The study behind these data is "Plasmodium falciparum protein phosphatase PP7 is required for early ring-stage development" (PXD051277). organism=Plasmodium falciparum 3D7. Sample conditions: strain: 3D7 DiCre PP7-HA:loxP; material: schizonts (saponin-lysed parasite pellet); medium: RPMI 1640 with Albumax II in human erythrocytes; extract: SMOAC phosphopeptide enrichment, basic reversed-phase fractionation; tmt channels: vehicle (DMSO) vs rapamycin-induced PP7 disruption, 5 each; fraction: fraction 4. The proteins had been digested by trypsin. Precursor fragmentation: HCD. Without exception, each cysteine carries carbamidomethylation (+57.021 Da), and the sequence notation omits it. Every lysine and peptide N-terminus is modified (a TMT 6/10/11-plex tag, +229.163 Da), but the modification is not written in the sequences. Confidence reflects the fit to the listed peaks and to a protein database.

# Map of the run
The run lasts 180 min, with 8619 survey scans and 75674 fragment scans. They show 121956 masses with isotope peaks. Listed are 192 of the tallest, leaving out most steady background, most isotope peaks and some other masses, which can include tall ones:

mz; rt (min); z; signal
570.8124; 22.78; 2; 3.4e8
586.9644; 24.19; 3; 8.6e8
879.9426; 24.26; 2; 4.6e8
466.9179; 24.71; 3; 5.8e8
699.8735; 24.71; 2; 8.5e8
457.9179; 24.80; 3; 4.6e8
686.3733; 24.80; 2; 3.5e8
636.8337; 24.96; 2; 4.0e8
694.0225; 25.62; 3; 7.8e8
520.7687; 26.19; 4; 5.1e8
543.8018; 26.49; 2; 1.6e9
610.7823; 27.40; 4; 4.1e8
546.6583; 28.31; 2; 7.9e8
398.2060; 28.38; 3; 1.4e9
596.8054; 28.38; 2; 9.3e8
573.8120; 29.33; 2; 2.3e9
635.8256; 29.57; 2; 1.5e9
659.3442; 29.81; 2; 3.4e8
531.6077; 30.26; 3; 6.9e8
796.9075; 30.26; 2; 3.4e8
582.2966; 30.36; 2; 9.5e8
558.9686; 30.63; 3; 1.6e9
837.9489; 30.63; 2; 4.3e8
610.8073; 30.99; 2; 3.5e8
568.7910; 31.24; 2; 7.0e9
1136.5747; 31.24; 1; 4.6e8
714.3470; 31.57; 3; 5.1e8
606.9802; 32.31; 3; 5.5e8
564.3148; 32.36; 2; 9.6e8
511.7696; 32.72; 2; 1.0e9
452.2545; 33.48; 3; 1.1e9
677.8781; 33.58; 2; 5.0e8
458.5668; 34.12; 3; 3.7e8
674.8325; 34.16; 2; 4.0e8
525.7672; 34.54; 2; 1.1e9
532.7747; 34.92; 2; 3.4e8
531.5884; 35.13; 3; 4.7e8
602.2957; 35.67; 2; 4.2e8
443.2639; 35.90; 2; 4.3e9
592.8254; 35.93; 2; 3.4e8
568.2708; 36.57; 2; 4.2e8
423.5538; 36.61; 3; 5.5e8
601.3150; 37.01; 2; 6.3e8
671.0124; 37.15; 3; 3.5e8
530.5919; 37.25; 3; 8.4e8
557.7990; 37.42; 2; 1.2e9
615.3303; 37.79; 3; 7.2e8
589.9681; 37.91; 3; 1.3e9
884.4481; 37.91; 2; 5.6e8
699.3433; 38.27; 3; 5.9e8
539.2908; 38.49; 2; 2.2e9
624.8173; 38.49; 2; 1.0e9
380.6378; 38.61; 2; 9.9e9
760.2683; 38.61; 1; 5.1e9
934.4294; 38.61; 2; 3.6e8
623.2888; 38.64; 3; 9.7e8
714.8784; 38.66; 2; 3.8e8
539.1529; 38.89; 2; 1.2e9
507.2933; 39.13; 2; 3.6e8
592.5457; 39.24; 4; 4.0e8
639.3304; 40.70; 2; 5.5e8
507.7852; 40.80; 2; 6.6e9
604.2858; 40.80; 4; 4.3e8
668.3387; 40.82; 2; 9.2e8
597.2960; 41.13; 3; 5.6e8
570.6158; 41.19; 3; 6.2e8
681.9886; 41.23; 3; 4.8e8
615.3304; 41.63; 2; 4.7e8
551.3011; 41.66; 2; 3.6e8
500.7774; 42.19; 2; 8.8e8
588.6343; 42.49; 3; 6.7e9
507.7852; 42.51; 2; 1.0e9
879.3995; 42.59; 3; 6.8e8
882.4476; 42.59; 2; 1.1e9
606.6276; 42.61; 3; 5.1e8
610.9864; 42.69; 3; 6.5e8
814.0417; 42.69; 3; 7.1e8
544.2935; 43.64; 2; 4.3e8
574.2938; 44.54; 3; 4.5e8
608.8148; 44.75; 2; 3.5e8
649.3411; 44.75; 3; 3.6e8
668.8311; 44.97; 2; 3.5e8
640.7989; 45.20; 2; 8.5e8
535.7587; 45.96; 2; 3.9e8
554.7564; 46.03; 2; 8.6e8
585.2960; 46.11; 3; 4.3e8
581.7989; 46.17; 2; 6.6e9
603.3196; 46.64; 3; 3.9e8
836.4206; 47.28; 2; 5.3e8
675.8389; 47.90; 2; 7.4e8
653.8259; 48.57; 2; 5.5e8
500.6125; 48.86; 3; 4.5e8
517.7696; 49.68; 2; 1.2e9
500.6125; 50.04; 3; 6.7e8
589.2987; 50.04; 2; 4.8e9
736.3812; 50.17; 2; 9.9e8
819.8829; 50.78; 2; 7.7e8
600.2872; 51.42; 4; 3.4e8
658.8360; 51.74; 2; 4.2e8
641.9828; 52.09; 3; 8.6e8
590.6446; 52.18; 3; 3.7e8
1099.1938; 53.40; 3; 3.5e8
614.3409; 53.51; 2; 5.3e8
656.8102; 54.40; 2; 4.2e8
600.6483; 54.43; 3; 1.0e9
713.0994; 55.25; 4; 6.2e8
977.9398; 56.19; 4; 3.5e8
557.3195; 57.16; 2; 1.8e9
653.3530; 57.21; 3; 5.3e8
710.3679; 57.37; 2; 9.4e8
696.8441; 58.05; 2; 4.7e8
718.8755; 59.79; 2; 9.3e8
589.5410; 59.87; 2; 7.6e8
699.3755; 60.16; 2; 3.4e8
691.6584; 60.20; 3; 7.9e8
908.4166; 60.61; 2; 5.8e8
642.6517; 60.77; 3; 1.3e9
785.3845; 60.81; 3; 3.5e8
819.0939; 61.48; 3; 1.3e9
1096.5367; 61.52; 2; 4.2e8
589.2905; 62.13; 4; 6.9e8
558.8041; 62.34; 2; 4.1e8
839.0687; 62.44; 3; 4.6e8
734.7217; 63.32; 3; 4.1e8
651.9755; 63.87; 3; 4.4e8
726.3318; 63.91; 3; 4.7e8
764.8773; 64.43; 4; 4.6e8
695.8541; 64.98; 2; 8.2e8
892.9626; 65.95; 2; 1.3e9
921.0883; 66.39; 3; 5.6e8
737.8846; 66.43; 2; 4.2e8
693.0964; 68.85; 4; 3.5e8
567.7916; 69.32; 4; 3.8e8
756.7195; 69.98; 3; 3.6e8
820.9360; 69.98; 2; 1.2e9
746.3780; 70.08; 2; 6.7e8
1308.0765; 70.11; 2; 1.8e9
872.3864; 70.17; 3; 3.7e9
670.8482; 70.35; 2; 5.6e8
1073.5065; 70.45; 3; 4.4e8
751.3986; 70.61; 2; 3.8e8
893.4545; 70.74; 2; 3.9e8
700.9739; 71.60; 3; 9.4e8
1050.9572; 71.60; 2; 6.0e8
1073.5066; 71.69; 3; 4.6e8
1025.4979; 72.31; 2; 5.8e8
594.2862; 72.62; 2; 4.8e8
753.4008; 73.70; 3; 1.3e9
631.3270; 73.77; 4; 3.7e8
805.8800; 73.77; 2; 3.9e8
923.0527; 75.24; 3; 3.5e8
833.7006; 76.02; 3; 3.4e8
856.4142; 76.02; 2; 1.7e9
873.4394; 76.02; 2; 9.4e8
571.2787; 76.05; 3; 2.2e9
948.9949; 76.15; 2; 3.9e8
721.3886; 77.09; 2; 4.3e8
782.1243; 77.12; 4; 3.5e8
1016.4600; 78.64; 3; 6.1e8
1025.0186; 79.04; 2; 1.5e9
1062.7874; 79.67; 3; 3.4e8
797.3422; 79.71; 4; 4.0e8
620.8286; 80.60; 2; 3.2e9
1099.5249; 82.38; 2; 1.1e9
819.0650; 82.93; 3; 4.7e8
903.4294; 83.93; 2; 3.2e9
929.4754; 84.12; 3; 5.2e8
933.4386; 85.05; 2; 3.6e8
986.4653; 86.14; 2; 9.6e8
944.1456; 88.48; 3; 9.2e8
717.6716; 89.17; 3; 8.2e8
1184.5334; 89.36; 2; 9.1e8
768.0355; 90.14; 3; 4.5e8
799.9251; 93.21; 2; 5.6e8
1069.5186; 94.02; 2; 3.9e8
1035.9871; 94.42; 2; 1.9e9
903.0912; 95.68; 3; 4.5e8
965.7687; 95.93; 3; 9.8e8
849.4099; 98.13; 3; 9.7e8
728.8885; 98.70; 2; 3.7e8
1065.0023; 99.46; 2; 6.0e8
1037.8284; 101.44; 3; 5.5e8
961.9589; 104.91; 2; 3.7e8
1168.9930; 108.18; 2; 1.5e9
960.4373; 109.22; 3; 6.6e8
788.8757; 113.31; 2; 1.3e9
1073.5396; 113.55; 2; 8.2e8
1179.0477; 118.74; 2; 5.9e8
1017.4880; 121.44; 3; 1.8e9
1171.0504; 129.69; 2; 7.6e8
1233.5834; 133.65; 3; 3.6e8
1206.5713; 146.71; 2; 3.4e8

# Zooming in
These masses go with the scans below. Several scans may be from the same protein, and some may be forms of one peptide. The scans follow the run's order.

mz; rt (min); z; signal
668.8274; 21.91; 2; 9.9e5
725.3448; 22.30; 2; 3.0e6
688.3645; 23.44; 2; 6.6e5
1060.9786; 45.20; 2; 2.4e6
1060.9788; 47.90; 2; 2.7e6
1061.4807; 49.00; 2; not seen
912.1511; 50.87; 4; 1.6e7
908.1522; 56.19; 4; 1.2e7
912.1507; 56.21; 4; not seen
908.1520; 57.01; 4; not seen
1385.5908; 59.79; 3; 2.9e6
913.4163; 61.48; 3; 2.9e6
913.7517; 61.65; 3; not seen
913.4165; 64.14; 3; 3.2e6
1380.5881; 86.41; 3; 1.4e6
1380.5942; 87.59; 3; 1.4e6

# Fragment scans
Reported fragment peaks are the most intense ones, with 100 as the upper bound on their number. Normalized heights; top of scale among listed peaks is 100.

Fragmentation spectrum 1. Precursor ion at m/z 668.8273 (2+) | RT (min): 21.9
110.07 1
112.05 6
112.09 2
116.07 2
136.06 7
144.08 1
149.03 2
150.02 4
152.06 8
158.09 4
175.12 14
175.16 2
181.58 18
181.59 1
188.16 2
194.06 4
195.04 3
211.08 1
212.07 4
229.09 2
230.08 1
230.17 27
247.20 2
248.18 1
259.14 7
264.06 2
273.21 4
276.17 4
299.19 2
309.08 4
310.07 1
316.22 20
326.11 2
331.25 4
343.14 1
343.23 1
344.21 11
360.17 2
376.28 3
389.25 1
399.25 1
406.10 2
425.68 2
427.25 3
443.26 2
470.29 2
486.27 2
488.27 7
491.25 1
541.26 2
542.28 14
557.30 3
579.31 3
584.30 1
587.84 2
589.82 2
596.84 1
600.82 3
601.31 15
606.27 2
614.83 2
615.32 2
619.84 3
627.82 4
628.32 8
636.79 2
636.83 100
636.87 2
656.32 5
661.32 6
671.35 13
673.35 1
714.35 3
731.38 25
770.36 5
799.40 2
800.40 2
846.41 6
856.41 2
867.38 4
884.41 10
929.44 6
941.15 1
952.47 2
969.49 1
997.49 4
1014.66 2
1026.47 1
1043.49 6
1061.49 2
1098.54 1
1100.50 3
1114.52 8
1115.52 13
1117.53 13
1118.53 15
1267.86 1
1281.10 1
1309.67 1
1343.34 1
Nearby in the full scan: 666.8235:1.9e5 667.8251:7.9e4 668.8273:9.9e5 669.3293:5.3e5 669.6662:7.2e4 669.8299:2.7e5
Assignment: NM[Oxidation]DNNNITR 99%
Protein: RNA-binding protein, putative (PF3D7_1110400, Q8IIQ7)
Matched peaks: 112.09 -> imm. R-17 | 158.09 -> y1-17 | 175.12 -> y1 | 230.17 -> intact tag | 259.14 -> y2-17 | 276.17 -> y2 | 316.22 -> a1 | 344.21 -> b1 | 389.25 -> y3 | 427.25 -> b2-64 | 486.27 -> y4-17 | 491.25 -> b2 | 542.28 -> b3-64 | 606.27 -> b3 | 636.83 -> parent-64^2 | 656.32 -> b4-64 | 714.35 -> y6-17 | 731.38 -> y6 | 770.36 -> b5-64 | 846.41 -> y7 | 884.41 -> b6-64 | 929.44 -> y8-64 | 997.49 -> b7-64 | 1043.49 -> b7-18 | 1061.49 -> b7 | 1098.54 -> b8-64

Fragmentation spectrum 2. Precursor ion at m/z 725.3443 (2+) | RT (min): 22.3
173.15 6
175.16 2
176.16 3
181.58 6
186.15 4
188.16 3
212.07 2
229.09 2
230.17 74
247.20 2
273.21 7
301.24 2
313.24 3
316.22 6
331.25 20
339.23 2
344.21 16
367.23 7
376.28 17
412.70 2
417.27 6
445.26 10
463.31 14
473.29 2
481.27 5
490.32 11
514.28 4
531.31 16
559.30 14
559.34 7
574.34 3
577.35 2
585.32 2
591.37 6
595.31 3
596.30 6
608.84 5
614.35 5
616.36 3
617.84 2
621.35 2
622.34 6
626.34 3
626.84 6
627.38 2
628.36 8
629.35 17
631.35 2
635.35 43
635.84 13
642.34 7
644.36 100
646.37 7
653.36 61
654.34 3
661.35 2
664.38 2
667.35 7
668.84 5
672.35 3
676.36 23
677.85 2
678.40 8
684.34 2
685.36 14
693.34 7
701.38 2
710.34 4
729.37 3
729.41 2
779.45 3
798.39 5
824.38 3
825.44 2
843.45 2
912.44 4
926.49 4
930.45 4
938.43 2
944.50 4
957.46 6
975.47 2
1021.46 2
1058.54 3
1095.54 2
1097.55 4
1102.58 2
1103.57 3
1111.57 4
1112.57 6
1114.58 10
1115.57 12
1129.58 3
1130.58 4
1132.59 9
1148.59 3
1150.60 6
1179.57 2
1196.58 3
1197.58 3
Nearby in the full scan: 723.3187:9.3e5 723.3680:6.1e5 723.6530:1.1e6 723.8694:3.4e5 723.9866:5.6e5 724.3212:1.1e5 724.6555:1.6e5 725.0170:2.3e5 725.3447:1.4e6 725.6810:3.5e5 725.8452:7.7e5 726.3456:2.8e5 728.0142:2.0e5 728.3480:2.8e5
Assignment: NTNM[Oxidation]S[Phospho]SNK 85%; NTNM[Oxidation]SS[Phospho]NK 15%
Protein: RNA-binding protein, putative (PF3D7_1110400, Q8IIQ7)
Matched peaks for the leading candidate: 230.17 -> intact tag | 316.22 -> a1 | 344.21 -> b1 | 376.28 -> y1 | 417.27 -> a2 | 445.26 -> b2 | 473.29 -> y2-17 | 490.32 -> y2 | 531.31 -> a3 | 559.30 -> b3 | 559.34 -> y3-18 | 577.35 -> y3 | 642.34 -> b4-64 | 646.37 -> y4-98 | 676.36 -> parent-98^2 | 693.34 -> parent-64^2

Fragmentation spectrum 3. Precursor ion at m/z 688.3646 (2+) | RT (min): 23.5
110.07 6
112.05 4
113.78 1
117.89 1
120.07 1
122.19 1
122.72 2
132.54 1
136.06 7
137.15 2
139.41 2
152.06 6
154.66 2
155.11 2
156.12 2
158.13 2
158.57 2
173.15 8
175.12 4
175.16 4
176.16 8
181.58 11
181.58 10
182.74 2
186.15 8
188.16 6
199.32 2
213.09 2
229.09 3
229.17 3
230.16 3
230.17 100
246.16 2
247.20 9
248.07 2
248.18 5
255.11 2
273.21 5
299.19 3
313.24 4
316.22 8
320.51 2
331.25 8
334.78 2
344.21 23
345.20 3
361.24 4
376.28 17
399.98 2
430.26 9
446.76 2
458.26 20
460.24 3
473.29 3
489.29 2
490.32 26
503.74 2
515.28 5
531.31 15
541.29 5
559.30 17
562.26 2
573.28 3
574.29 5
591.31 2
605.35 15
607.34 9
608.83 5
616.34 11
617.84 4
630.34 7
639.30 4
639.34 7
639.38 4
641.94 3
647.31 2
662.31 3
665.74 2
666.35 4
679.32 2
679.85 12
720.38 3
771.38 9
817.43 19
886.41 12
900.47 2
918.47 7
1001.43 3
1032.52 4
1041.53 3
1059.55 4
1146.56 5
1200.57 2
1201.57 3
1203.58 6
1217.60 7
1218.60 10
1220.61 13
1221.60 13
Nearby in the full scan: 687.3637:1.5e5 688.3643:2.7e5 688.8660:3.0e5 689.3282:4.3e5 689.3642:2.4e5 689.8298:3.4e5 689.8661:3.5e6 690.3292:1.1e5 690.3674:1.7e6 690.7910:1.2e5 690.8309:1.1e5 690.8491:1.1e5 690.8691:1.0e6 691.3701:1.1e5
Assignment: NNTPDDNK 99%
Protein: RNA-binding protein, putative (PF3D7_1110400, Q8IIQ7)
Matched peaks: 230.17 -> intact tag | 316.22 -> a1 | 344.21 -> b1 | 376.28 -> y1 | 430.26 -> a2 | 458.26 -> b2 | 473.29 -> y2-17 | 490.32 -> y2 | 531.31 -> a3 | 541.29 -> b3-18 | 559.30 -> b3 | 605.35 -> y3 | 679.85 -> parent-17^2 | 720.38 -> y4 | 771.38 -> b5 | 817.43 -> y5 | 886.41 -> b6 | 900.47 -> y6-18 | 918.47 -> y6 | 1032.52 -> y7

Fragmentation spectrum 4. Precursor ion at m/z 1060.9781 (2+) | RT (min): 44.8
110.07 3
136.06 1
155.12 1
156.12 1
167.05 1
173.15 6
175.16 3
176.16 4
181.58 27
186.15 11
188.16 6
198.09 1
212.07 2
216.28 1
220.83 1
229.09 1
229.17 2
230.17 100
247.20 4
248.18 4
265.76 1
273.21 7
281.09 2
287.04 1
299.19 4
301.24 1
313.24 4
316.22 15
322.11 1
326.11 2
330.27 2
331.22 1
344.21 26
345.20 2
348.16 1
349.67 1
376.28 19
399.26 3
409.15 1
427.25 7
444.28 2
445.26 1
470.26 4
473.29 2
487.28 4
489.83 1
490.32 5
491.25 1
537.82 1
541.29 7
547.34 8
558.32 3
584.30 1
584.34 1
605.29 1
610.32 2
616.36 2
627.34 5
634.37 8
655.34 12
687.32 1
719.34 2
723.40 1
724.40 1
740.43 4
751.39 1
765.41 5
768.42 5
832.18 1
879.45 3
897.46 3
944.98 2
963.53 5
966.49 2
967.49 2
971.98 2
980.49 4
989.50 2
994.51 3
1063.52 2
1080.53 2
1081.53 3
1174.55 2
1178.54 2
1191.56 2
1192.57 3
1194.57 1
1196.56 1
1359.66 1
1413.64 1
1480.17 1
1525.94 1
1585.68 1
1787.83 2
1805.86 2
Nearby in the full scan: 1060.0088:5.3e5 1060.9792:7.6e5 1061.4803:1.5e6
Assignment: NM[Oxidation]NNLES[Phospho]NNMSGNK 99%
Protein: RNA-binding protein, putative (PF3D7_1110400, Q8IIQ7)
Matched peaks: 230.17 -> intact tag | 316.22 -> a1 | 344.21 -> b1 | 376.28 -> y1 | 427.25 -> b2-64 | 473.29 -> y2-17 | 490.32 -> y2 | 491.25 -> b2 | 541.29 -> b3-64 | 547.34 -> y3 | 605.29 -> b3 | 616.36 -> y4-18 | 634.37 -> y4 | 655.34 -> b4-64 | 719.34 -> b4 | 765.41 -> y5 | 768.42 -> b5-64 | 879.45 -> y6 | 897.46 -> b6-64 | 1191.56 -> y9-98 | 1192.57 -> y9-98+i

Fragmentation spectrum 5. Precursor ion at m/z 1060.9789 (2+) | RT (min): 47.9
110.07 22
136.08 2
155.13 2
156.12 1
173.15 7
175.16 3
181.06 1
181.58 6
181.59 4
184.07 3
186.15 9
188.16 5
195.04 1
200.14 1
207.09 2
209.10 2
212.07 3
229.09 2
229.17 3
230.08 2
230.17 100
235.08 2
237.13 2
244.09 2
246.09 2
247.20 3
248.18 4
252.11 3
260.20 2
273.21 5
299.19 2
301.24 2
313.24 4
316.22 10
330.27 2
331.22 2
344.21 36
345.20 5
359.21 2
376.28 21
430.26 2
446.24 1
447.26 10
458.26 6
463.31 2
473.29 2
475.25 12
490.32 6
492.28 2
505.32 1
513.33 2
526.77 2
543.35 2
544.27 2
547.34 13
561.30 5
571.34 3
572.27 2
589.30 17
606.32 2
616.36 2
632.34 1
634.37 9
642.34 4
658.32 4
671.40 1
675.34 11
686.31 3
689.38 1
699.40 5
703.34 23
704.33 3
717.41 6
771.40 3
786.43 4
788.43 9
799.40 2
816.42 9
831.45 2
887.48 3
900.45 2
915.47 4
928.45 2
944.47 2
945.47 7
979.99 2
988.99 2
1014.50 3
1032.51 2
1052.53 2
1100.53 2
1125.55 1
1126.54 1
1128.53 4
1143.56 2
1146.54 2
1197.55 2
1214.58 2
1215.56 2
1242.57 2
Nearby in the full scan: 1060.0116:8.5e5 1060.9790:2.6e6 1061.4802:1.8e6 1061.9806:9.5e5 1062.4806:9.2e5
Same precursor as scan 4, but 3 min later. A modification may sit on another residue here, which would move the fragments between the two sites. Shared peaks include that scan's b1, y1, y2, y3 and y4.
Assignment: NMNNLES[Phospho]NNM[Oxidation]SGNK 90%; NMNNLESNNM[Oxidation]S[Phospho]GNK 5%
Protein: RNA-binding protein, putative (PF3D7_1110400, Q8IIQ7)
Matched peaks for the leading candidate: 230.17 -> intact tag | 316.22 -> a1 | 344.21 -> b1 | 376.28 -> y1 | 447.26 -> a2 | 473.29 -> y2-17 | 475.25 -> b2 | 490.32 -> y2 | 547.34 -> y3 | 561.30 -> a3 | 572.27 -> b3-17 | 589.30 -> b3 | 616.36 -> y4-18 | 634.37 -> y4 | 675.34 -> a4 | 686.31 -> b4-17 | 703.34 -> b4 | 717.41 -> y5-64 | 788.43 -> a5 | 799.40 -> b5-17 | 816.42 -> b5 | 831.45 -> y6-64 | 928.45 -> b6-17 | 945.47 -> b6 | 1014.50 -> b7-98 | 1128.53 -> b8-98 | 1242.57 -> b9-98

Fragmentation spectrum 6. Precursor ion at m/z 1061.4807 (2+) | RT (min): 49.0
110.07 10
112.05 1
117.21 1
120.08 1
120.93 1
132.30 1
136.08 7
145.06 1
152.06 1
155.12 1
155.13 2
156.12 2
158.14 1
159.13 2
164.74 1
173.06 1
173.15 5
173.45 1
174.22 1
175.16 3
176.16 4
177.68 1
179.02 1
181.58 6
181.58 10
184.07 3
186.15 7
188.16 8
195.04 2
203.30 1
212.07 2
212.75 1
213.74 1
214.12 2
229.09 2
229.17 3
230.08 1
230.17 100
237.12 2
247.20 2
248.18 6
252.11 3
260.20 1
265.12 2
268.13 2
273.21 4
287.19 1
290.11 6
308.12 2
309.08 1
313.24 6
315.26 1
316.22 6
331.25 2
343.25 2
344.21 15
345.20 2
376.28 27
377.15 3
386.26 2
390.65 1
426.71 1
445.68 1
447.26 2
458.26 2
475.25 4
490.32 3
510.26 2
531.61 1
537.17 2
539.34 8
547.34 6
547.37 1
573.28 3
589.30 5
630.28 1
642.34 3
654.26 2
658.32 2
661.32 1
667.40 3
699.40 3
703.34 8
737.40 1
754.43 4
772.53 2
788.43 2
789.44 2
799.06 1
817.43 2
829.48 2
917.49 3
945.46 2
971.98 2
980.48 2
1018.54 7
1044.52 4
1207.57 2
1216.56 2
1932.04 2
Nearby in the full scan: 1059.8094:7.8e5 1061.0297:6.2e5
Assignment: NMNNLESNNM[Oxidation]S[Phospho]GNK via the M+1 peak 50%; NMNNLES[Phospho]NNM[Oxidation]SGNK via the M+1 peak 45%
Protein: RNA-binding protein, putative (PF3D7_1110400, Q8IIQ7)
Matched peaks for the leading candidate: 230.17 -> intact tag | 316.22 -> a1 | 344.21 -> b1 | 376.28 -> y1 | 447.26 -> a2 | 475.25 -> b2 | 490.32 -> y2 | 547.34 -> y3 | 589.30 -> b3 | 703.34 -> b4 | 945.46 -> b6

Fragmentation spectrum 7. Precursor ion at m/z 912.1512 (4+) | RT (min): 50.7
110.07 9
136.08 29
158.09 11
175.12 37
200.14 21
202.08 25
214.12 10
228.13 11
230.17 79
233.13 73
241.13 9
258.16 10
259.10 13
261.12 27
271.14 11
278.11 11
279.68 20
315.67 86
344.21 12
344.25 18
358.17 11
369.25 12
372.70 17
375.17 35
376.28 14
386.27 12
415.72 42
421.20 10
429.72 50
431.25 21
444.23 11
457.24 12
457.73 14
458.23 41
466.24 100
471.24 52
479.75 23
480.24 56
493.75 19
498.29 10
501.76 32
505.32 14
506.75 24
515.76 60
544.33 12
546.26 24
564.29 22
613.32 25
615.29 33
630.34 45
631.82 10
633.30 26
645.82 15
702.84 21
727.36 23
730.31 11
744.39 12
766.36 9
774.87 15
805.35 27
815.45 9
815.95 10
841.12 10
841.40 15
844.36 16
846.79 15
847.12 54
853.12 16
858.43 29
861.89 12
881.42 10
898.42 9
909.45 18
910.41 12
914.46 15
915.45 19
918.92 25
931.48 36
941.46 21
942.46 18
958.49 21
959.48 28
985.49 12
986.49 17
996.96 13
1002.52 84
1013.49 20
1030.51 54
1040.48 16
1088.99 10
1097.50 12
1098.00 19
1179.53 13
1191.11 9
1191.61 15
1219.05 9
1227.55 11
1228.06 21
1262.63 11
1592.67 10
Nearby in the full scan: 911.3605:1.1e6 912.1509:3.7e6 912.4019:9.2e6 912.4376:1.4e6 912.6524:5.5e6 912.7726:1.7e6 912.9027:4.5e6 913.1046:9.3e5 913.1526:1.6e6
Assignment: REDNNTAPYNSGVNLSSSSNFRNDS[Phospho]SSNM[Oxidation]R 15%; REDNNTAPYNSGVNLSSSSNFRNDSS[Phospho]SNM[Oxidation]R 15%; REDNNTAPYNSGVNLSS[Phospho]SSNFRNDSSSNM[Oxidation]R 10%; REDNNTAPYNSGVNLSSSSNFRNDSSS[Phospho]NM[Oxidation]R 10%
Protein: RNA-binding protein, putative (PF3D7_1110400, Q8IIQ7), if the peptide is right
Matched peaks for the leading candidate: 136.08 -> imm. Y | 158.09 -> y1-17 | 175.12 -> y1 | 230.17 -> intact tag | 258.16 -> y2-64 | 259.10 -> internal NSG | 271.14 -> internal GVN | 315.67 -> b3^2 | 358.17 -> internal NSGV | 372.70 -> b4^2 | 375.17 -> internal PYN | 386.27 -> b1 | 421.20 -> b5-17^2 | 429.72 -> b5^2 | 471.24 -> b6-18^2 | 480.24 -> b6^2 | 498.29 -> b2-17 | 506.75 -> b7-18^2 | 515.76 -> b7^2 | 546.26 -> y5-64 | 564.29 -> b8^2 | 613.32 -> b3-17 | 630.34 -> b3 | 645.82 -> b9^2 | 702.84 -> b10^2 | 727.36 -> b4-17 | 744.39 -> b4 | 766.36 -> b12-17^2 | 774.87 -> b12^2 | 841.40 -> b5-17 | 858.43 -> b5 | 881.42 -> b14^2 | 931.48 -> a6 | 941.46 -> b6-18 | 942.46 -> b6-17 | 959.48 -> b6 | 1002.52 -> a7 | 1013.49 -> b7-17 | 1030.51 -> b7

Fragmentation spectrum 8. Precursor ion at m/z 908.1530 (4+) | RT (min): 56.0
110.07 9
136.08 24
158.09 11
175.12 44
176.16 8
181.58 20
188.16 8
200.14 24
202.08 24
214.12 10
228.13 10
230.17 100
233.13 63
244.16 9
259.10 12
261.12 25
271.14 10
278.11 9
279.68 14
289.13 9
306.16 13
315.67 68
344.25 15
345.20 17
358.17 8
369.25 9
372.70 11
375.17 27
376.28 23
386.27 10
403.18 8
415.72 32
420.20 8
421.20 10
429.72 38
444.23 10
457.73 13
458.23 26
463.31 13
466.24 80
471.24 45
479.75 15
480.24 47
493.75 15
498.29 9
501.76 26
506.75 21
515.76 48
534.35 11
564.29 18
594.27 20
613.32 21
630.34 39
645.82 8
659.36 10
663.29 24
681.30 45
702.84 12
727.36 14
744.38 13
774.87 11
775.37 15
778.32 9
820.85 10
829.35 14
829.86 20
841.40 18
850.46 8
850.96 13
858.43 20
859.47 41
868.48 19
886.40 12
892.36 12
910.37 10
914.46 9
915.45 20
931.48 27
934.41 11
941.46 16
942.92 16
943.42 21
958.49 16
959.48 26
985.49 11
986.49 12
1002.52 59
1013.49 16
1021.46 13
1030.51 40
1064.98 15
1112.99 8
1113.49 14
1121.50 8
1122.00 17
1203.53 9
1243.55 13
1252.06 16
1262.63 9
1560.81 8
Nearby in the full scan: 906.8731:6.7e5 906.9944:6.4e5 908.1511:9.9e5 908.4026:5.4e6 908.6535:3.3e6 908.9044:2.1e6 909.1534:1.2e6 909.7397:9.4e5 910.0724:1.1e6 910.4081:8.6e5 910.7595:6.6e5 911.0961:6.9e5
Assignment: REDNNTAPYNSGVNLS[Phospho]SSSNFRNDSSSNMR 55%; REDNNTAPYNSGVNLSS[Phospho]SSNFRNDSSSNMR 20%; REDNNTAPYNSGVNLSSS[Phospho]SNFRNDSSSNMR 10%; REDNNTAPYNSGVNLSSSS[Phospho]NFRNDSSSNMR 10%
Protein: RNA-binding protein, putative (PF3D7_1110400, Q8IIQ7)
Matched peaks for the leading candidate: 136.08 -> imm. Y | 158.09 -> y1-17 | 175.12 -> y1 | 200.14 -> internal NL-28 | 202.08 -> internal NS | 214.12 -> internal VN | 228.13 -> internal NL | 230.17 -> intact tag | 233.13 -> internal PY-28 | 259.10 -> internal NSG | 261.12 -> internal PY | 271.14 -> internal GVN | 278.11 -> internal YN | 289.13 -> y2-17 | 306.16 -> y2 | 315.67 -> b3^2 | 358.17 -> internal NSGV | 372.70 -> b4^2 | 375.17 -> internal PYN | 386.27 -> b1 | 403.18 -> y3-17 | 420.20 -> y3 | 421.20 -> b5-17^2 | 429.72 -> b5^2 | 471.24 -> b6-18^2 | 480.24 -> b6^2 | 498.29 -> b2-17 | 506.75 -> b7-18^2 | 515.76 -> b7^2 | 564.29 -> b8^2 | 594.27 -> y5 | 613.32 -> b3-17 | 630.34 -> b3 | 645.82 -> b9^2 | 663.29 -> y6-18 | 681.30 -> y6 | 702.84 -> b10^2 | 727.36 -> b4-17 | 744.38 -> b4 | 774.87 -> b12^2 | 775.37 -> b12^2+i | 778.32 -> y7-18 | 829.35 -> y15-98^2 | 829.86 -> y15-98^2+i | 841.40 -> b5-17 | 858.43 -> b5 | 892.36 -> y8-18 | 910.37 -> y8 | 931.48 -> a6 | 941.46 -> b6-18 | 942.92 -> y17-98^2 | 943.42 -> y17-98^2+i | 959.48 -> b6 | 1002.52 -> a7 | 1013.49 -> b7-17 | 1021.46 -> b16^2 | 1030.51 -> b7 | 1064.98 -> b17^2 | 1121.50 -> y21-98^2 | 1122.00 -> y21-98^2+i

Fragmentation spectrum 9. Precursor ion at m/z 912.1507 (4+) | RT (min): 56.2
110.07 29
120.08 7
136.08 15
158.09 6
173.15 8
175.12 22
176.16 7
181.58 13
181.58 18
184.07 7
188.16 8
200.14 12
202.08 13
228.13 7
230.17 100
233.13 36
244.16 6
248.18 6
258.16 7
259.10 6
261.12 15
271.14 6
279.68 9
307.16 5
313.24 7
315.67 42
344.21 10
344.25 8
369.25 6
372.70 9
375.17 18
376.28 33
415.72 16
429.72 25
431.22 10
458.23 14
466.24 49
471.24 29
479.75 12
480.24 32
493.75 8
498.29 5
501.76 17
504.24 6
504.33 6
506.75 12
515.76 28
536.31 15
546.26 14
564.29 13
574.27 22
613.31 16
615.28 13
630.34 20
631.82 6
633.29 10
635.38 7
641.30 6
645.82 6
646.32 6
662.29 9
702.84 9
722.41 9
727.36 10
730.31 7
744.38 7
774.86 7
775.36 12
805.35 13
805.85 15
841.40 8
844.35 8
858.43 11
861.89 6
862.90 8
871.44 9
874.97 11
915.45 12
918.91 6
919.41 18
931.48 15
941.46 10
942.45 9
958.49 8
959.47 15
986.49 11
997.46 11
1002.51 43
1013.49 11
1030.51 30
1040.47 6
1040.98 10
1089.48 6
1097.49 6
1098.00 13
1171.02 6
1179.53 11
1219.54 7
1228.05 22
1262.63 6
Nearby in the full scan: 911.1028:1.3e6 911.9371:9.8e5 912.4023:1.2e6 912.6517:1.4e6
Assignment: REDNNTAPYNSGVNLS[Phospho]SSSNFRNDSSSNM[Oxidation]R 15%; REDNNTAPYNSGVNLSSSSNFRNDS[Phospho]SSNM[Oxidation]R 10%; REDNNTAPYNSGVNLSS[Phospho]SSNFRNDSSSNM[Oxidation]R 10%; REDNNTAPYNSGVNLSSSSNFRNDSS[Phospho]SNM[Oxidation]R 10%
Protein: RNA-binding protein, putative (PF3D7_1110400, Q8IIQ7), if the peptide is right
Matched peaks for the leading candidate: 120.08 -> imm. F | 136.08 -> imm. Y | 158.09 -> y1-17 | 175.12 -> y1 | 230.17 -> intact tag | 258.16 -> y2-64 | 259.10 -> internal NSG | 271.14 -> internal GVN | 307.16 -> b3-17^2 | 315.67 -> b3^2 | 372.70 -> b4^2 | 375.17 -> internal PYN | 429.72 -> b5^2 | 471.24 -> b6-18^2 | 480.24 -> b6^2 | 498.29 -> b2-17 | 506.75 -> b7-18^2 | 515.76 -> b7^2 | 546.26 -> y5-64 | 564.29 -> b8^2 | 613.31 -> b3-17 | 630.34 -> b3 | 633.29 -> y6-64 | 645.82 -> b9^2 | 646.32 -> b9^2+i | 702.84 -> b10^2 | 727.36 -> b4-17 | 744.38 -> b4 | 774.86 -> b12^2 | 841.40 -> b5-17 | 858.43 -> b5 | 931.48 -> a6 | 941.46 -> b6-18 | 942.45 -> b6-17 | 959.47 -> b6 | 1002.51 -> a7 | 1013.49 -> b7-17 | 1030.51 -> b7

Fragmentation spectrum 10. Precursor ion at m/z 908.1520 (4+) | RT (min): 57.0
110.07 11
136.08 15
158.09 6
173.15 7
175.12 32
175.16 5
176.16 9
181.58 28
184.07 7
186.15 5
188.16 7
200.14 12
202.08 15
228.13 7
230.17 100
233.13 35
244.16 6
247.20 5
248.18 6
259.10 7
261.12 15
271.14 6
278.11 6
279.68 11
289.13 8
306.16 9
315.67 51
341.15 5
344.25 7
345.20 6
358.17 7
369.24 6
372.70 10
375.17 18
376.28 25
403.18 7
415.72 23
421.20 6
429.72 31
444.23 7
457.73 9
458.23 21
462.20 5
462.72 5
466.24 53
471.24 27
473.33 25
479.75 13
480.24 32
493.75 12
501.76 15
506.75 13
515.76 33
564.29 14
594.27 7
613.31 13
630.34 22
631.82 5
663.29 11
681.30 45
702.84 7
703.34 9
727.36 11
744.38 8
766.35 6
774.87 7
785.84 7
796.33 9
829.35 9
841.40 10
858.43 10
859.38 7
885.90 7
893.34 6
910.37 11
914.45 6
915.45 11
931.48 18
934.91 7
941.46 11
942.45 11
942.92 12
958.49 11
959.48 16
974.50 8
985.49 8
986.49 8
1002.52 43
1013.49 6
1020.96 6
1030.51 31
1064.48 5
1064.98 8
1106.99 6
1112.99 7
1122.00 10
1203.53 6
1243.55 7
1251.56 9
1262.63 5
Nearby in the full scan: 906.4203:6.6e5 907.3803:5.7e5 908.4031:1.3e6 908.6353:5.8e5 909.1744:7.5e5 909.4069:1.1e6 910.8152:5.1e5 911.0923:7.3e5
Assignment: REDNNTAPYNSGVNLSS[Phospho]SSNFRNDSSSNMR 45%; REDNNTAPYNSGVNLSSS[Phospho]SNFRNDSSSNMR 20%; REDNNTAPYNSGVNLSSSS[Phospho]NFRNDSSSNMR 20%; REDNNTAPYNSGVNLS[Phospho]SSSNFRNDSSSNMR 10%
Protein: RNA-binding protein, putative (PF3D7_1110400, Q8IIQ7)
Matched peaks for the leading candidate: 136.08 -> imm. Y | 158.09 -> y1-17 | 175.12 -> y1 | 184.07 -> internal NS-18 | 200.14 -> internal NL-28 | 202.08 -> internal NS | 228.13 -> internal NL | 230.17 -> intact tag | 233.13 -> internal PY-28 | 259.10 -> internal NSG | 261.12 -> internal PY | 271.14 -> internal GVN | 278.11 -> internal YN | 289.13 -> y2-17 | 306.16 -> y2 | 315.67 -> b3^2 | 358.17 -> internal NSGV | 372.70 -> b4^2 | 375.17 -> internal PYN | 403.18 -> y3-17 | 421.20 -> b5-17^2 | 429.72 -> b5^2 | 462.20 -> internal PYNS | 471.24 -> b6-18^2 | 480.24 -> b6^2 | 506.75 -> b7-18^2 | 515.76 -> b7^2 | 564.29 -> b8^2 | 594.27 -> y5 | 613.31 -> b3-17 | 630.34 -> b3 | 663.29 -> y6-18 | 681.30 -> y6 | 702.84 -> b10^2 | 703.34 -> b10^2+i | 727.36 -> b4-17 | 744.38 -> b4 | 766.35 -> b12-17^2 | 774.87 -> b12^2 | 785.84 -> y14-98^2 | 796.33 -> y7 | 829.35 -> y15-98^2 | 841.40 -> b5-17 | 858.43 -> b5 | 885.90 -> y16-98^2 | 893.34 -> y8-17 | 910.37 -> y8 | 931.48 -> a6 | 941.46 -> b6-18 | 942.45 -> b6-17 | 942.92 -> y17-98^2 | 959.48 -> b6 | 1002.52 -> a7 | 1013.49 -> b7-17 | 1020.96 -> y19-98^2 | 1030.51 -> b7 | 1064.48 -> y20-98^2 | 1064.98 -> b17^2 | 1251.56 -> y23-98^2

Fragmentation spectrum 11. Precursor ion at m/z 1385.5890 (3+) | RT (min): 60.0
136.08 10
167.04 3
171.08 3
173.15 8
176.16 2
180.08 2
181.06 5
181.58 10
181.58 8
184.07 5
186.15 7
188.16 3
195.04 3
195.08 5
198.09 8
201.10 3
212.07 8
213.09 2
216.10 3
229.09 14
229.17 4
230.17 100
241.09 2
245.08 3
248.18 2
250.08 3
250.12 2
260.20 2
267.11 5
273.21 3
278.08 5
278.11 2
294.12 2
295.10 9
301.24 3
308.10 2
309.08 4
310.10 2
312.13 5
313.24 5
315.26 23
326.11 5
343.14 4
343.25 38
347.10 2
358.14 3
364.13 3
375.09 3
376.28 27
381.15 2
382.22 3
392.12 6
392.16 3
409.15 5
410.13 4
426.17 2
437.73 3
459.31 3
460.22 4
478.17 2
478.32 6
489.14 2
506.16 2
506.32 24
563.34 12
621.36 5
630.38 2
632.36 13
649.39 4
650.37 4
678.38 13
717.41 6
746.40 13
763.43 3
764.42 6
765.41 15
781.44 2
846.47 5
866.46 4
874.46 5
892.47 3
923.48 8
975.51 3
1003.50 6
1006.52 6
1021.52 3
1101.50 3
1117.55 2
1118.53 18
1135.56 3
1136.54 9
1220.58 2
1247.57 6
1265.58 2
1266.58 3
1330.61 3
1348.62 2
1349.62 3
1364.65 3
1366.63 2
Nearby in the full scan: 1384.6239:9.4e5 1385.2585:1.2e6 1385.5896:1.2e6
Assignment: LYGSNQEDETS[Phospho]TNNNM[Oxidation]NNNYVNNEM[Oxidation]GTSGNMK 45%; LYGSNQEDETST[Phospho]NNNM[Oxidation]NNNYVNNEM[Oxidation]GTSGNMK 25%; LYGSNQEDETSTNNNM[Oxidation]NNNY[Phospho]VNNEM[Oxidation]GTSGNMK 20%; LYGSNQEDET[Phospho]STNNNM[Oxidation]NNNYVNNEM[Oxidation]GTSGNMK 10%
Protein: RNA-binding protein, putative (PF3D7_1110400, Q8IIQ7)
Matched peaks for the leading candidate: 136.08 -> imm. Y | 198.09 -> internal TN-18 | 201.10 -> internal NN-28 | 216.10 -> internal TN | 229.09 -> internal NN | 230.17 -> intact tag | 245.08 -> internal ED | 250.12 -> internal NY-28 | 278.11 -> internal NY | 315.26 -> a1 | 343.14 -> internal NNN | 343.25 -> b1 | 358.14 -> internal NNE | 376.28 -> y1 | 392.16 -> internal NNY | 478.32 -> a2 | 506.32 -> b2 | 563.34 -> b3 | 621.36 -> y3 | 632.36 -> b4-18 | 650.37 -> b4 | 678.38 -> y4 | 746.40 -> b5-18 | 764.42 -> b5 | 765.41 -> y5 | 866.46 -> y6 | 874.46 -> b6-18 | 892.47 -> b6 | 923.48 -> y7 | 1003.50 -> b7-18 | 1006.52 -> y8-64 | 1021.52 -> b7 | 1118.53 -> b8-18 | 1135.56 -> y9-64 | 1136.54 -> b8 | 1247.57 -> b9-18 | 1265.58 -> b9 | 1266.58 -> b9+i | 1348.62 -> b10-18 | 1349.62 -> b10-18+i | 1366.63 -> b10

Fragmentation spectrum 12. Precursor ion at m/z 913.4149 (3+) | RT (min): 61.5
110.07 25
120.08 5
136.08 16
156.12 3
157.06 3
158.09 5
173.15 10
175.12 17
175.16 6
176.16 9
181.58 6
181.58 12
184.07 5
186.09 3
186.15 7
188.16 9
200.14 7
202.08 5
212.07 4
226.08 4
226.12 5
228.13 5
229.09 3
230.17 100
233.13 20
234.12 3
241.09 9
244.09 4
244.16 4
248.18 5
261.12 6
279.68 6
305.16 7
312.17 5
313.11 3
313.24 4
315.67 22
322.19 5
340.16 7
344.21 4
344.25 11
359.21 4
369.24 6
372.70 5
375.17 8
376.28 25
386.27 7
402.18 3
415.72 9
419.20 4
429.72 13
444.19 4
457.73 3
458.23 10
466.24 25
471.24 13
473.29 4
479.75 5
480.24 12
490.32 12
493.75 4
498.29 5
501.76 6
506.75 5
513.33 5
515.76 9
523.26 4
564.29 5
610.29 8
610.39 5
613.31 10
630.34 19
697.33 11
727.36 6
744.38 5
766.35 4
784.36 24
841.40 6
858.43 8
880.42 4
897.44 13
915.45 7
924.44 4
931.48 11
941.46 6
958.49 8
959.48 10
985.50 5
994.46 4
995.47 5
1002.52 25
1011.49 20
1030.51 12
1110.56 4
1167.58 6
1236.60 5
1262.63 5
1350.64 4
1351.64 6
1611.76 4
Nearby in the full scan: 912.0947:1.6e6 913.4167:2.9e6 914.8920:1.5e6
Assignment: REDNNTAPYNS[Phospho]GVNLSSSSNFR 55%; REDNNTAPY[Phospho]NSGVNLSSSSNFR 40%
Protein: RNA-binding protein, putative (PF3D7_1110400, Q8IIQ7)
Matched peaks for the leading candidate: 120.08 -> imm. F | 136.08 -> imm. Y | 158.09 -> y1-17 | 175.12 -> y1 | 230.17 -> intact tag | 305.16 -> y2-17 | 315.67 -> b3^2 | 322.19 -> y2 | 340.16 -> y6-18^2 | 372.70 -> b4^2 | 375.17 -> internal PYN | 386.27 -> b1 | 419.20 -> y3-17 | 429.72 -> b5^2 | 471.24 -> b6-18^2 | 480.24 -> b6^2 | 498.29 -> b2-17 | 506.75 -> b7-18^2 | 515.76 -> b7^2 | 523.26 -> y4 | 564.29 -> b8^2 | 610.29 -> y5 | 613.31 -> b3-17 | 630.34 -> b3 | 697.33 -> y6 | 727.36 -> b4-17 | 744.38 -> b4 | 766.35 -> y7-18 | 784.36 -> y7 | 841.40 -> b5-17 | 858.43 -> b5 | 880.42 -> y8-17 | 897.44 -> y8 | 931.48 -> a6 | 941.46 -> b6-18 | 959.48 -> b6 | 994.46 -> y9-17 | 995.47 -> y9-17+i | 1002.52 -> a7 | 1011.49 -> y9 | 1030.51 -> b7 | 1110.56 -> y10 | 1167.58 -> y11 | 1236.60 -> y12-98 | 1350.64 -> y13-98 | 1351.64 -> y13-98+i

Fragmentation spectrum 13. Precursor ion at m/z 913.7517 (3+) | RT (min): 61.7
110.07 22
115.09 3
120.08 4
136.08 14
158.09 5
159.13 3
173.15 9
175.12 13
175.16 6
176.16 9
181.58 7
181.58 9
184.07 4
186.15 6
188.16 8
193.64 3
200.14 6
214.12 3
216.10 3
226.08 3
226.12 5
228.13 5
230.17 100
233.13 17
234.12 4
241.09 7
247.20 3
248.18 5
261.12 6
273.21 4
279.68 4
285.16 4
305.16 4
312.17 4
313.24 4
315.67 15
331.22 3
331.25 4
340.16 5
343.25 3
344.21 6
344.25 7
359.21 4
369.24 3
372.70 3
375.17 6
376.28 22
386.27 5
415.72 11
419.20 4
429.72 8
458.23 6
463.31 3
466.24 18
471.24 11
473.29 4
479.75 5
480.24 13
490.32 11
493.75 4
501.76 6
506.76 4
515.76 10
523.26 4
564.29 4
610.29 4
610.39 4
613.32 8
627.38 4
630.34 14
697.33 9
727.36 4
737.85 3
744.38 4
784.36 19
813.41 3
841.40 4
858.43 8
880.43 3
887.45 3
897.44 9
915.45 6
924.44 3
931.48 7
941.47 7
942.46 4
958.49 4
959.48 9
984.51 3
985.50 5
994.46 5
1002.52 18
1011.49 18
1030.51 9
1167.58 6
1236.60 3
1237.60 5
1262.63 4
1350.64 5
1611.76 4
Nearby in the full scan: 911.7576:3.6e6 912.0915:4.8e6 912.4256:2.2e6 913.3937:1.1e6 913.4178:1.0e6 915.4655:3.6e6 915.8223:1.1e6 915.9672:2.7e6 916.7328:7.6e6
Assignment: REDNNTAPY[Phospho]NSGVNLSSSSNFR via the M+1 peak 55%; REDNNTAPYNS[Phospho]GVNLSSSSNFR via the M+1 peak 40%
Protein: RNA-binding protein, putative (PF3D7_1110400, Q8IIQ7)
Matched peaks for the leading candidate: 120.08 -> imm. F | 136.08 -> imm. Y | 158.09 -> y1-17 | 175.12 -> y1 | 193.64 -> b1^2 | 230.17 -> intact tag | 305.16 -> y2-17 | 315.67 -> b3^2 | 340.16 -> y6-18^2 | 372.70 -> b4^2 | 386.27 -> b1 | 419.20 -> y3-17 | 429.72 -> b5^2 | 471.24 -> b6-18^2 | 480.24 -> b6^2 | 506.76 -> b7-18^2 | 515.76 -> b7^2 | 523.26 -> y4 | 564.29 -> b8^2 | 610.29 -> y5 | 613.32 -> b3-17 | 630.34 -> b3 | 697.33 -> y6 | 727.36 -> b4-17 | 744.38 -> b4 | 784.36 -> y7 | 841.40 -> b5-17 | 858.43 -> b5 | 897.44 -> y8 | 931.48 -> a6 | 941.47 -> b6-18 | 942.46 -> b6-17 | 959.48 -> b6 | 994.46 -> y9-17 | 1002.52 -> a7 | 1011.49 -> y9 | 1030.51 -> b7 | 1167.58 -> y11 | 1236.60 -> y12-18 | 1237.60 -> y12-18+i | 1350.64 -> y13-18

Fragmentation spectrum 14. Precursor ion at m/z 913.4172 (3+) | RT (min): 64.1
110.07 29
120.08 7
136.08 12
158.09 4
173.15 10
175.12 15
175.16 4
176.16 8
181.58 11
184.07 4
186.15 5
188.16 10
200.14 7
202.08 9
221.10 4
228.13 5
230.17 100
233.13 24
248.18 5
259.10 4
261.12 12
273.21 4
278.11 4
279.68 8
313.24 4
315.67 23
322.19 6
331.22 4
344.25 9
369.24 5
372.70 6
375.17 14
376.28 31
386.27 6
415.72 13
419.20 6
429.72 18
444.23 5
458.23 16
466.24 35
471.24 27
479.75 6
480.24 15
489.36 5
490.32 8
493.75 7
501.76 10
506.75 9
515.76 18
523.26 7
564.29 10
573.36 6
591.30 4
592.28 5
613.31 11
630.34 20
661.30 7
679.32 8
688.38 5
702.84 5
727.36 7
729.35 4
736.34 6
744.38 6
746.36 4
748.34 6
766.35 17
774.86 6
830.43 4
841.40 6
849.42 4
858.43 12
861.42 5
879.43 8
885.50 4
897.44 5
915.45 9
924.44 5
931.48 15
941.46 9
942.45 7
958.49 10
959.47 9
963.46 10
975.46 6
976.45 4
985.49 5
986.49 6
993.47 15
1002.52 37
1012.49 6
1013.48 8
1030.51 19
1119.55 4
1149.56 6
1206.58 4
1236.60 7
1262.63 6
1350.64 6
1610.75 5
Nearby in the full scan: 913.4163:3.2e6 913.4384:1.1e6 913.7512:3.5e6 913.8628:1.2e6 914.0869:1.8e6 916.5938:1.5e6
Assignment: REDNNTAPYNSGVNLSSS[Phospho]SNFR 80%; REDNNTAPYNSGVNLSS[Phospho]SSNFR 10%; REDNNTAPYNSGVNLSSSS[Phospho]NFR 5%
Protein: RNA-binding protein, putative (PF3D7_1110400, Q8IIQ7)
Matched peaks for the leading candidate: 120.08 -> imm. F | 136.08 -> imm. Y | 158.09 -> y1-17 | 175.12 -> y1 | 230.17 -> intact tag | 259.10 -> internal NSG | 315.67 -> b3^2 | 322.19 -> y2 | 372.70 -> b4^2 | 375.17 -> internal PYN | 386.27 -> b1 | 419.20 -> y3-17 | 429.72 -> b5^2 | 471.24 -> b6-18^2 | 480.24 -> b6^2 | 506.75 -> b7-18^2 | 515.76 -> b7^2 | 523.26 -> y4 | 564.29 -> b8^2 | 592.28 -> y5-98 | 613.31 -> b3-17 | 630.34 -> b3 | 679.32 -> y6-98 | 702.84 -> b10^2 | 727.36 -> b4-17 | 744.38 -> b4 | 746.36 -> b11^2 | 766.35 -> y7-98 | 774.86 -> b12^2 | 830.43 -> a5 | 841.40 -> b5-17 | 858.43 -> b5 | 879.43 -> y8-98 | 931.48 -> a6 | 941.46 -> b6-18 | 942.45 -> b6-17 | 959.47 -> b6 | 993.47 -> y9-98 | 1002.52 -> a7 | 1012.49 -> b7-18 | 1013.48 -> b7-17 | 1030.51 -> b7 | 1149.56 -> y11-98 | 1236.60 -> y12-98 | 1350.64 -> y13-98 | 1610.75 -> y15-98

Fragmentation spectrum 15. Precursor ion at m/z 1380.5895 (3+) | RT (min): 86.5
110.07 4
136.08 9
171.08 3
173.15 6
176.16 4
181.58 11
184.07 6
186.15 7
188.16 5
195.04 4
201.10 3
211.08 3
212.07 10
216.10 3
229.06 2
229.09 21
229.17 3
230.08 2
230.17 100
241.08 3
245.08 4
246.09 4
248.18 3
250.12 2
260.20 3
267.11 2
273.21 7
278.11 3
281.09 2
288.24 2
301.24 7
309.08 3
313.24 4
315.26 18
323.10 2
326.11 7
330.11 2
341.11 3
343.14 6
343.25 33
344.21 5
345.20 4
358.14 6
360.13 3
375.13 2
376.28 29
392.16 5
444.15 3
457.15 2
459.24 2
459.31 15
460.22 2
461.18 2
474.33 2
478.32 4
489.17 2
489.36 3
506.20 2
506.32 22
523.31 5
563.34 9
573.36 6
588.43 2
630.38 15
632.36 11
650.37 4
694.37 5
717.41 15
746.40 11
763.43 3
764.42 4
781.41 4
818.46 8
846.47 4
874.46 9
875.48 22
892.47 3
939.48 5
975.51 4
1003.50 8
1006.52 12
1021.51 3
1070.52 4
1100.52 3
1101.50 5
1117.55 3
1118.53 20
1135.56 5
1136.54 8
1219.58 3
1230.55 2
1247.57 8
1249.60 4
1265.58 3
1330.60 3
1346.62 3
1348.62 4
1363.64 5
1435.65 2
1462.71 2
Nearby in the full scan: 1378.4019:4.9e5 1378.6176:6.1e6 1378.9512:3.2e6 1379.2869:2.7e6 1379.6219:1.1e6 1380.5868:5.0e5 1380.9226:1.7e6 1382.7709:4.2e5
Assignment: LYGSNQEDET[Phospho]STNNNMNNNYVNNEMGTSGNM[Oxidation]K via the M+1 peak 40%; LYGSNQEDETS[Phospho]TNNNMNNNYVNNEMGTSGNM[Oxidation]K via the M+1 peak 30%; LYGSNQEDETSTNNNMNNNY[Phospho]VNNEMGTSGNM[Oxidation]K via the M+1 peak 15%; LYGSNQEDETST[Phospho]NNNMNNNYVNNEMGTSGNM[Oxidation]K via the M+1 peak 10%
Protein: RNA-binding protein, putative (PF3D7_1110400, Q8IIQ7)
Matched peaks for the leading candidate: 136.08 -> imm. Y | 230.17 -> intact tag | 315.26 -> a1 | 343.14 -> internal NNN | 343.25 -> b1 | 358.14 -> internal NNE | 360.13 -> internal NNM | 375.13 -> internal NEM | 376.28 -> y1 | 392.16 -> internal NNY | 459.31 -> y2-64 | 478.32 -> a2 | 489.17 -> internal NNEM | 506.20 -> internal NNNY | 506.32 -> b2 | 523.31 -> y2 | 563.34 -> b3 | 573.36 -> y3-64 | 630.38 -> y4-64 | 632.36 -> b4-18 | 650.37 -> b4 | 694.37 -> y4 | 717.41 -> y5-64 | 746.40 -> b5-18 | 764.42 -> b5 | 781.41 -> y5 | 818.46 -> y6-64 | 874.46 -> b6-18 | 875.48 -> y7-64 | 892.47 -> b6 | 939.48 -> y7 | 1003.50 -> b7-18 | 1006.52 -> y8-64 | 1021.51 -> b7 | 1070.52 -> y8 | 1118.53 -> b8-18 | 1135.56 -> y9-64 | 1136.54 -> b8 | 1247.57 -> b9-18 | 1249.60 -> y10-64 | 1265.58 -> b9 | 1348.62 -> b10-98 | 1363.64 -> y11-64 | 1435.65 -> b11-98 | 1462.71 -> y12-64

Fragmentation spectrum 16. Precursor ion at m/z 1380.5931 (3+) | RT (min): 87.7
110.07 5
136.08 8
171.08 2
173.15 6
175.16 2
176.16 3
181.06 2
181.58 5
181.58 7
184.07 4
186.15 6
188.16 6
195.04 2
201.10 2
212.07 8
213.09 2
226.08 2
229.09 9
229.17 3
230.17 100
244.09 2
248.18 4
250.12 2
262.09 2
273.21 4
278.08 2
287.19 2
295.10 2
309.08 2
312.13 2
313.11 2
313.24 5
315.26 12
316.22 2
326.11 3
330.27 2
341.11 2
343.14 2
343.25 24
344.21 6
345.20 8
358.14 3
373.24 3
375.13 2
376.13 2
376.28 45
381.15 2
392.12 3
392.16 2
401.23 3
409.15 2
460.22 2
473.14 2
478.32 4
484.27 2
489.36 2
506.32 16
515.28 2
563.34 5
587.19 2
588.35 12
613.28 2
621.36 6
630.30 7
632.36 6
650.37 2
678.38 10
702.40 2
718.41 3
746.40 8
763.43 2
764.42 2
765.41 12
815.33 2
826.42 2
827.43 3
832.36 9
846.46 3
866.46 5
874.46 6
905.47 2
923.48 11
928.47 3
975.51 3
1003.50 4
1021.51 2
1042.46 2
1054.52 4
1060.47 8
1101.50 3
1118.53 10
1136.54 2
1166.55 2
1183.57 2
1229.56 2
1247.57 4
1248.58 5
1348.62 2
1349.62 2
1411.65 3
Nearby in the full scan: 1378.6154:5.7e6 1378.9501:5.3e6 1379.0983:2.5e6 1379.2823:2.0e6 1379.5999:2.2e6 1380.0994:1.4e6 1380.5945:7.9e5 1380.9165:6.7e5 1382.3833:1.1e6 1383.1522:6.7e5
Assignment: LYGSNQEDET[Phospho]STNNNM[Oxidation]NNNYVNNEMGTSGNMK via the M+1 peak 35%; LYGSNQEDETS[Phospho]TNNNM[Oxidation]NNNYVNNEMGTSGNMK via the M+1 peak 20%; LYGSNQEDETST[Phospho]NNNM[Oxidation]NNNYVNNEMGTSGNMK via the M+1 peak 15%; LYGS[Phospho]NQEDETSTNNNM[Oxidation]NNNYVNNEMGTSGNMK via the M+1 peak 10%
Protein: RNA-binding protein, putative (PF3D7_1110400, Q8IIQ7)
Matched peaks for the leading candidate: 136.08 -> imm. Y | 201.10 -> internal NN-28 | 226.08 -> internal NE-18 | 229.09 -> internal NN | 230.17 -> intact tag | 244.09 -> internal NE | 262.09 -> internal NM[Oxidation] | 315.26 -> a1 | 343.14 -> internal NNN | 343.25 -> b1 | 358.14 -> internal NNE | 375.13 -> internal NEM | 376.13 -> internal NNM[Oxidation] | 376.28 -> y1 | 392.16 -> internal NNY | 478.32 -> a2 | 506.32 -> b2 | 563.34 -> b3 | 621.36 -> y3 | 632.36 -> b4-18 | 650.37 -> b4 | 678.38 -> y4 | 746.40 -> b5-18 | 764.42 -> b5 | 765.41 -> y5 | 866.46 -> y6 | 874.46 -> b6-18 | 905.47 -> y7-18 | 923.48 -> y7 | 1003.50 -> b7-18 | 1021.51 -> b7 | 1054.52 -> y8 | 1118.53 -> b8-18 | 1136.54 -> b8 | 1183.57 -> y9 | 1247.57 -> b9-18 | 1248.58 -> b9-18+i | 1348.62 -> b10-98 | 1349.62 -> b10-98+i | 1411.65 -> y11

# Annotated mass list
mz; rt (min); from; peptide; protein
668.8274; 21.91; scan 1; NM[Oxidation]DNNNITR; RNA-binding protein, putative (Q8IIQ7)
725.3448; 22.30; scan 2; NTNM[Oxidation]S[Phospho]SNK (site uncertain); RNA-binding protein, putative (Q8IIQ7)
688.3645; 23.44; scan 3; NNTPDDNK; RNA-binding protein, putative (Q8IIQ7)
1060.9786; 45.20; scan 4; NM[Oxidation]NNLES[Phospho]NNMSGNK; RNA-binding protein, putative (Q8IIQ7)
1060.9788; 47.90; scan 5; NMNNLES[Phospho]NNM[Oxidation]SGNK (site uncertain); RNA-binding protein, putative (Q8IIQ7)
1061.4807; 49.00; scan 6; NMNNLESNNM[Oxidation]S[Phospho]GNK via the M+1 peak (site uncertain); RNA-binding protein, putative (Q8IIQ7)
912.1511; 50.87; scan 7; REDNNTAPYNSGVNLSSSSNFRNDS[Phospho]SSNM[Oxidation]R (only a guess); RNA-binding protein, putative (Q8IIQ7), if the peptide is right
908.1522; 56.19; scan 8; REDNNTAPYNSGVNLS[Phospho]SSSNFRNDSSSNMR (site uncertain); RNA-binding protein, putative (Q8IIQ7)
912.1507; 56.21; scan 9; REDNNTAPYNSGVNLS[Phospho]SSSNFRNDSSSNM[Oxidation]R (only a guess); RNA-binding protein, putative (Q8IIQ7), if the peptide is right
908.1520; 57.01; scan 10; REDNNTAPYNSGVNLSS[Phospho]SSNFRNDSSSNMR (site uncertain); RNA-binding protein, putative (Q8IIQ7)
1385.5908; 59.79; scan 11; LYGSNQEDETS[Phospho]TNNNM[Oxidation]NNNYVNNEM[Oxidation]GTSGNMK (site uncertain); RNA-binding protein, putative (Q8IIQ7)
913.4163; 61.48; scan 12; REDNNTAPYNS[Phospho]GVNLSSSSNFR (site uncertain); RNA-binding protein, putative (Q8IIQ7)
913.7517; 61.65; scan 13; REDNNTAPY[Phospho]NSGVNLSSSSNFR via the M+1 peak (site uncertain); RNA-binding protein, putative (Q8IIQ7)
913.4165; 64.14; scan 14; REDNNTAPYNSGVNLSSS[Phospho]SNFR (site uncertain); RNA-binding protein, putative (Q8IIQ7)
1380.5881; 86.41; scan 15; LYGSNQEDET[Phospho]STNNNMNNNYVNNEMGTSGNM[Oxidation]K via the M+1 peak (site uncertain); RNA-binding protein, putative (Q8IIQ7)
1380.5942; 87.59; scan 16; LYGSNQEDET[Phospho]STNNNM[Oxidation]NNNYVNNEMGTSGNMK via the M+1 peak (site uncertain); RNA-binding protein, putative (Q8IIQ7)

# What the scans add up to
- Scans 1, 2, 3, 4, 5, 6, 8, 10, 11, 12, 13, 14, 15 and 16: 7 peptides of RNA-binding protein, putative (PF3D7_1110400, Q8IIQ7). These scans cover residues 542-549, 614-627, 663-671, 678-685, 704-735 and 788-817 of its 1483 residues. Scans 7 and 9 may belong here too.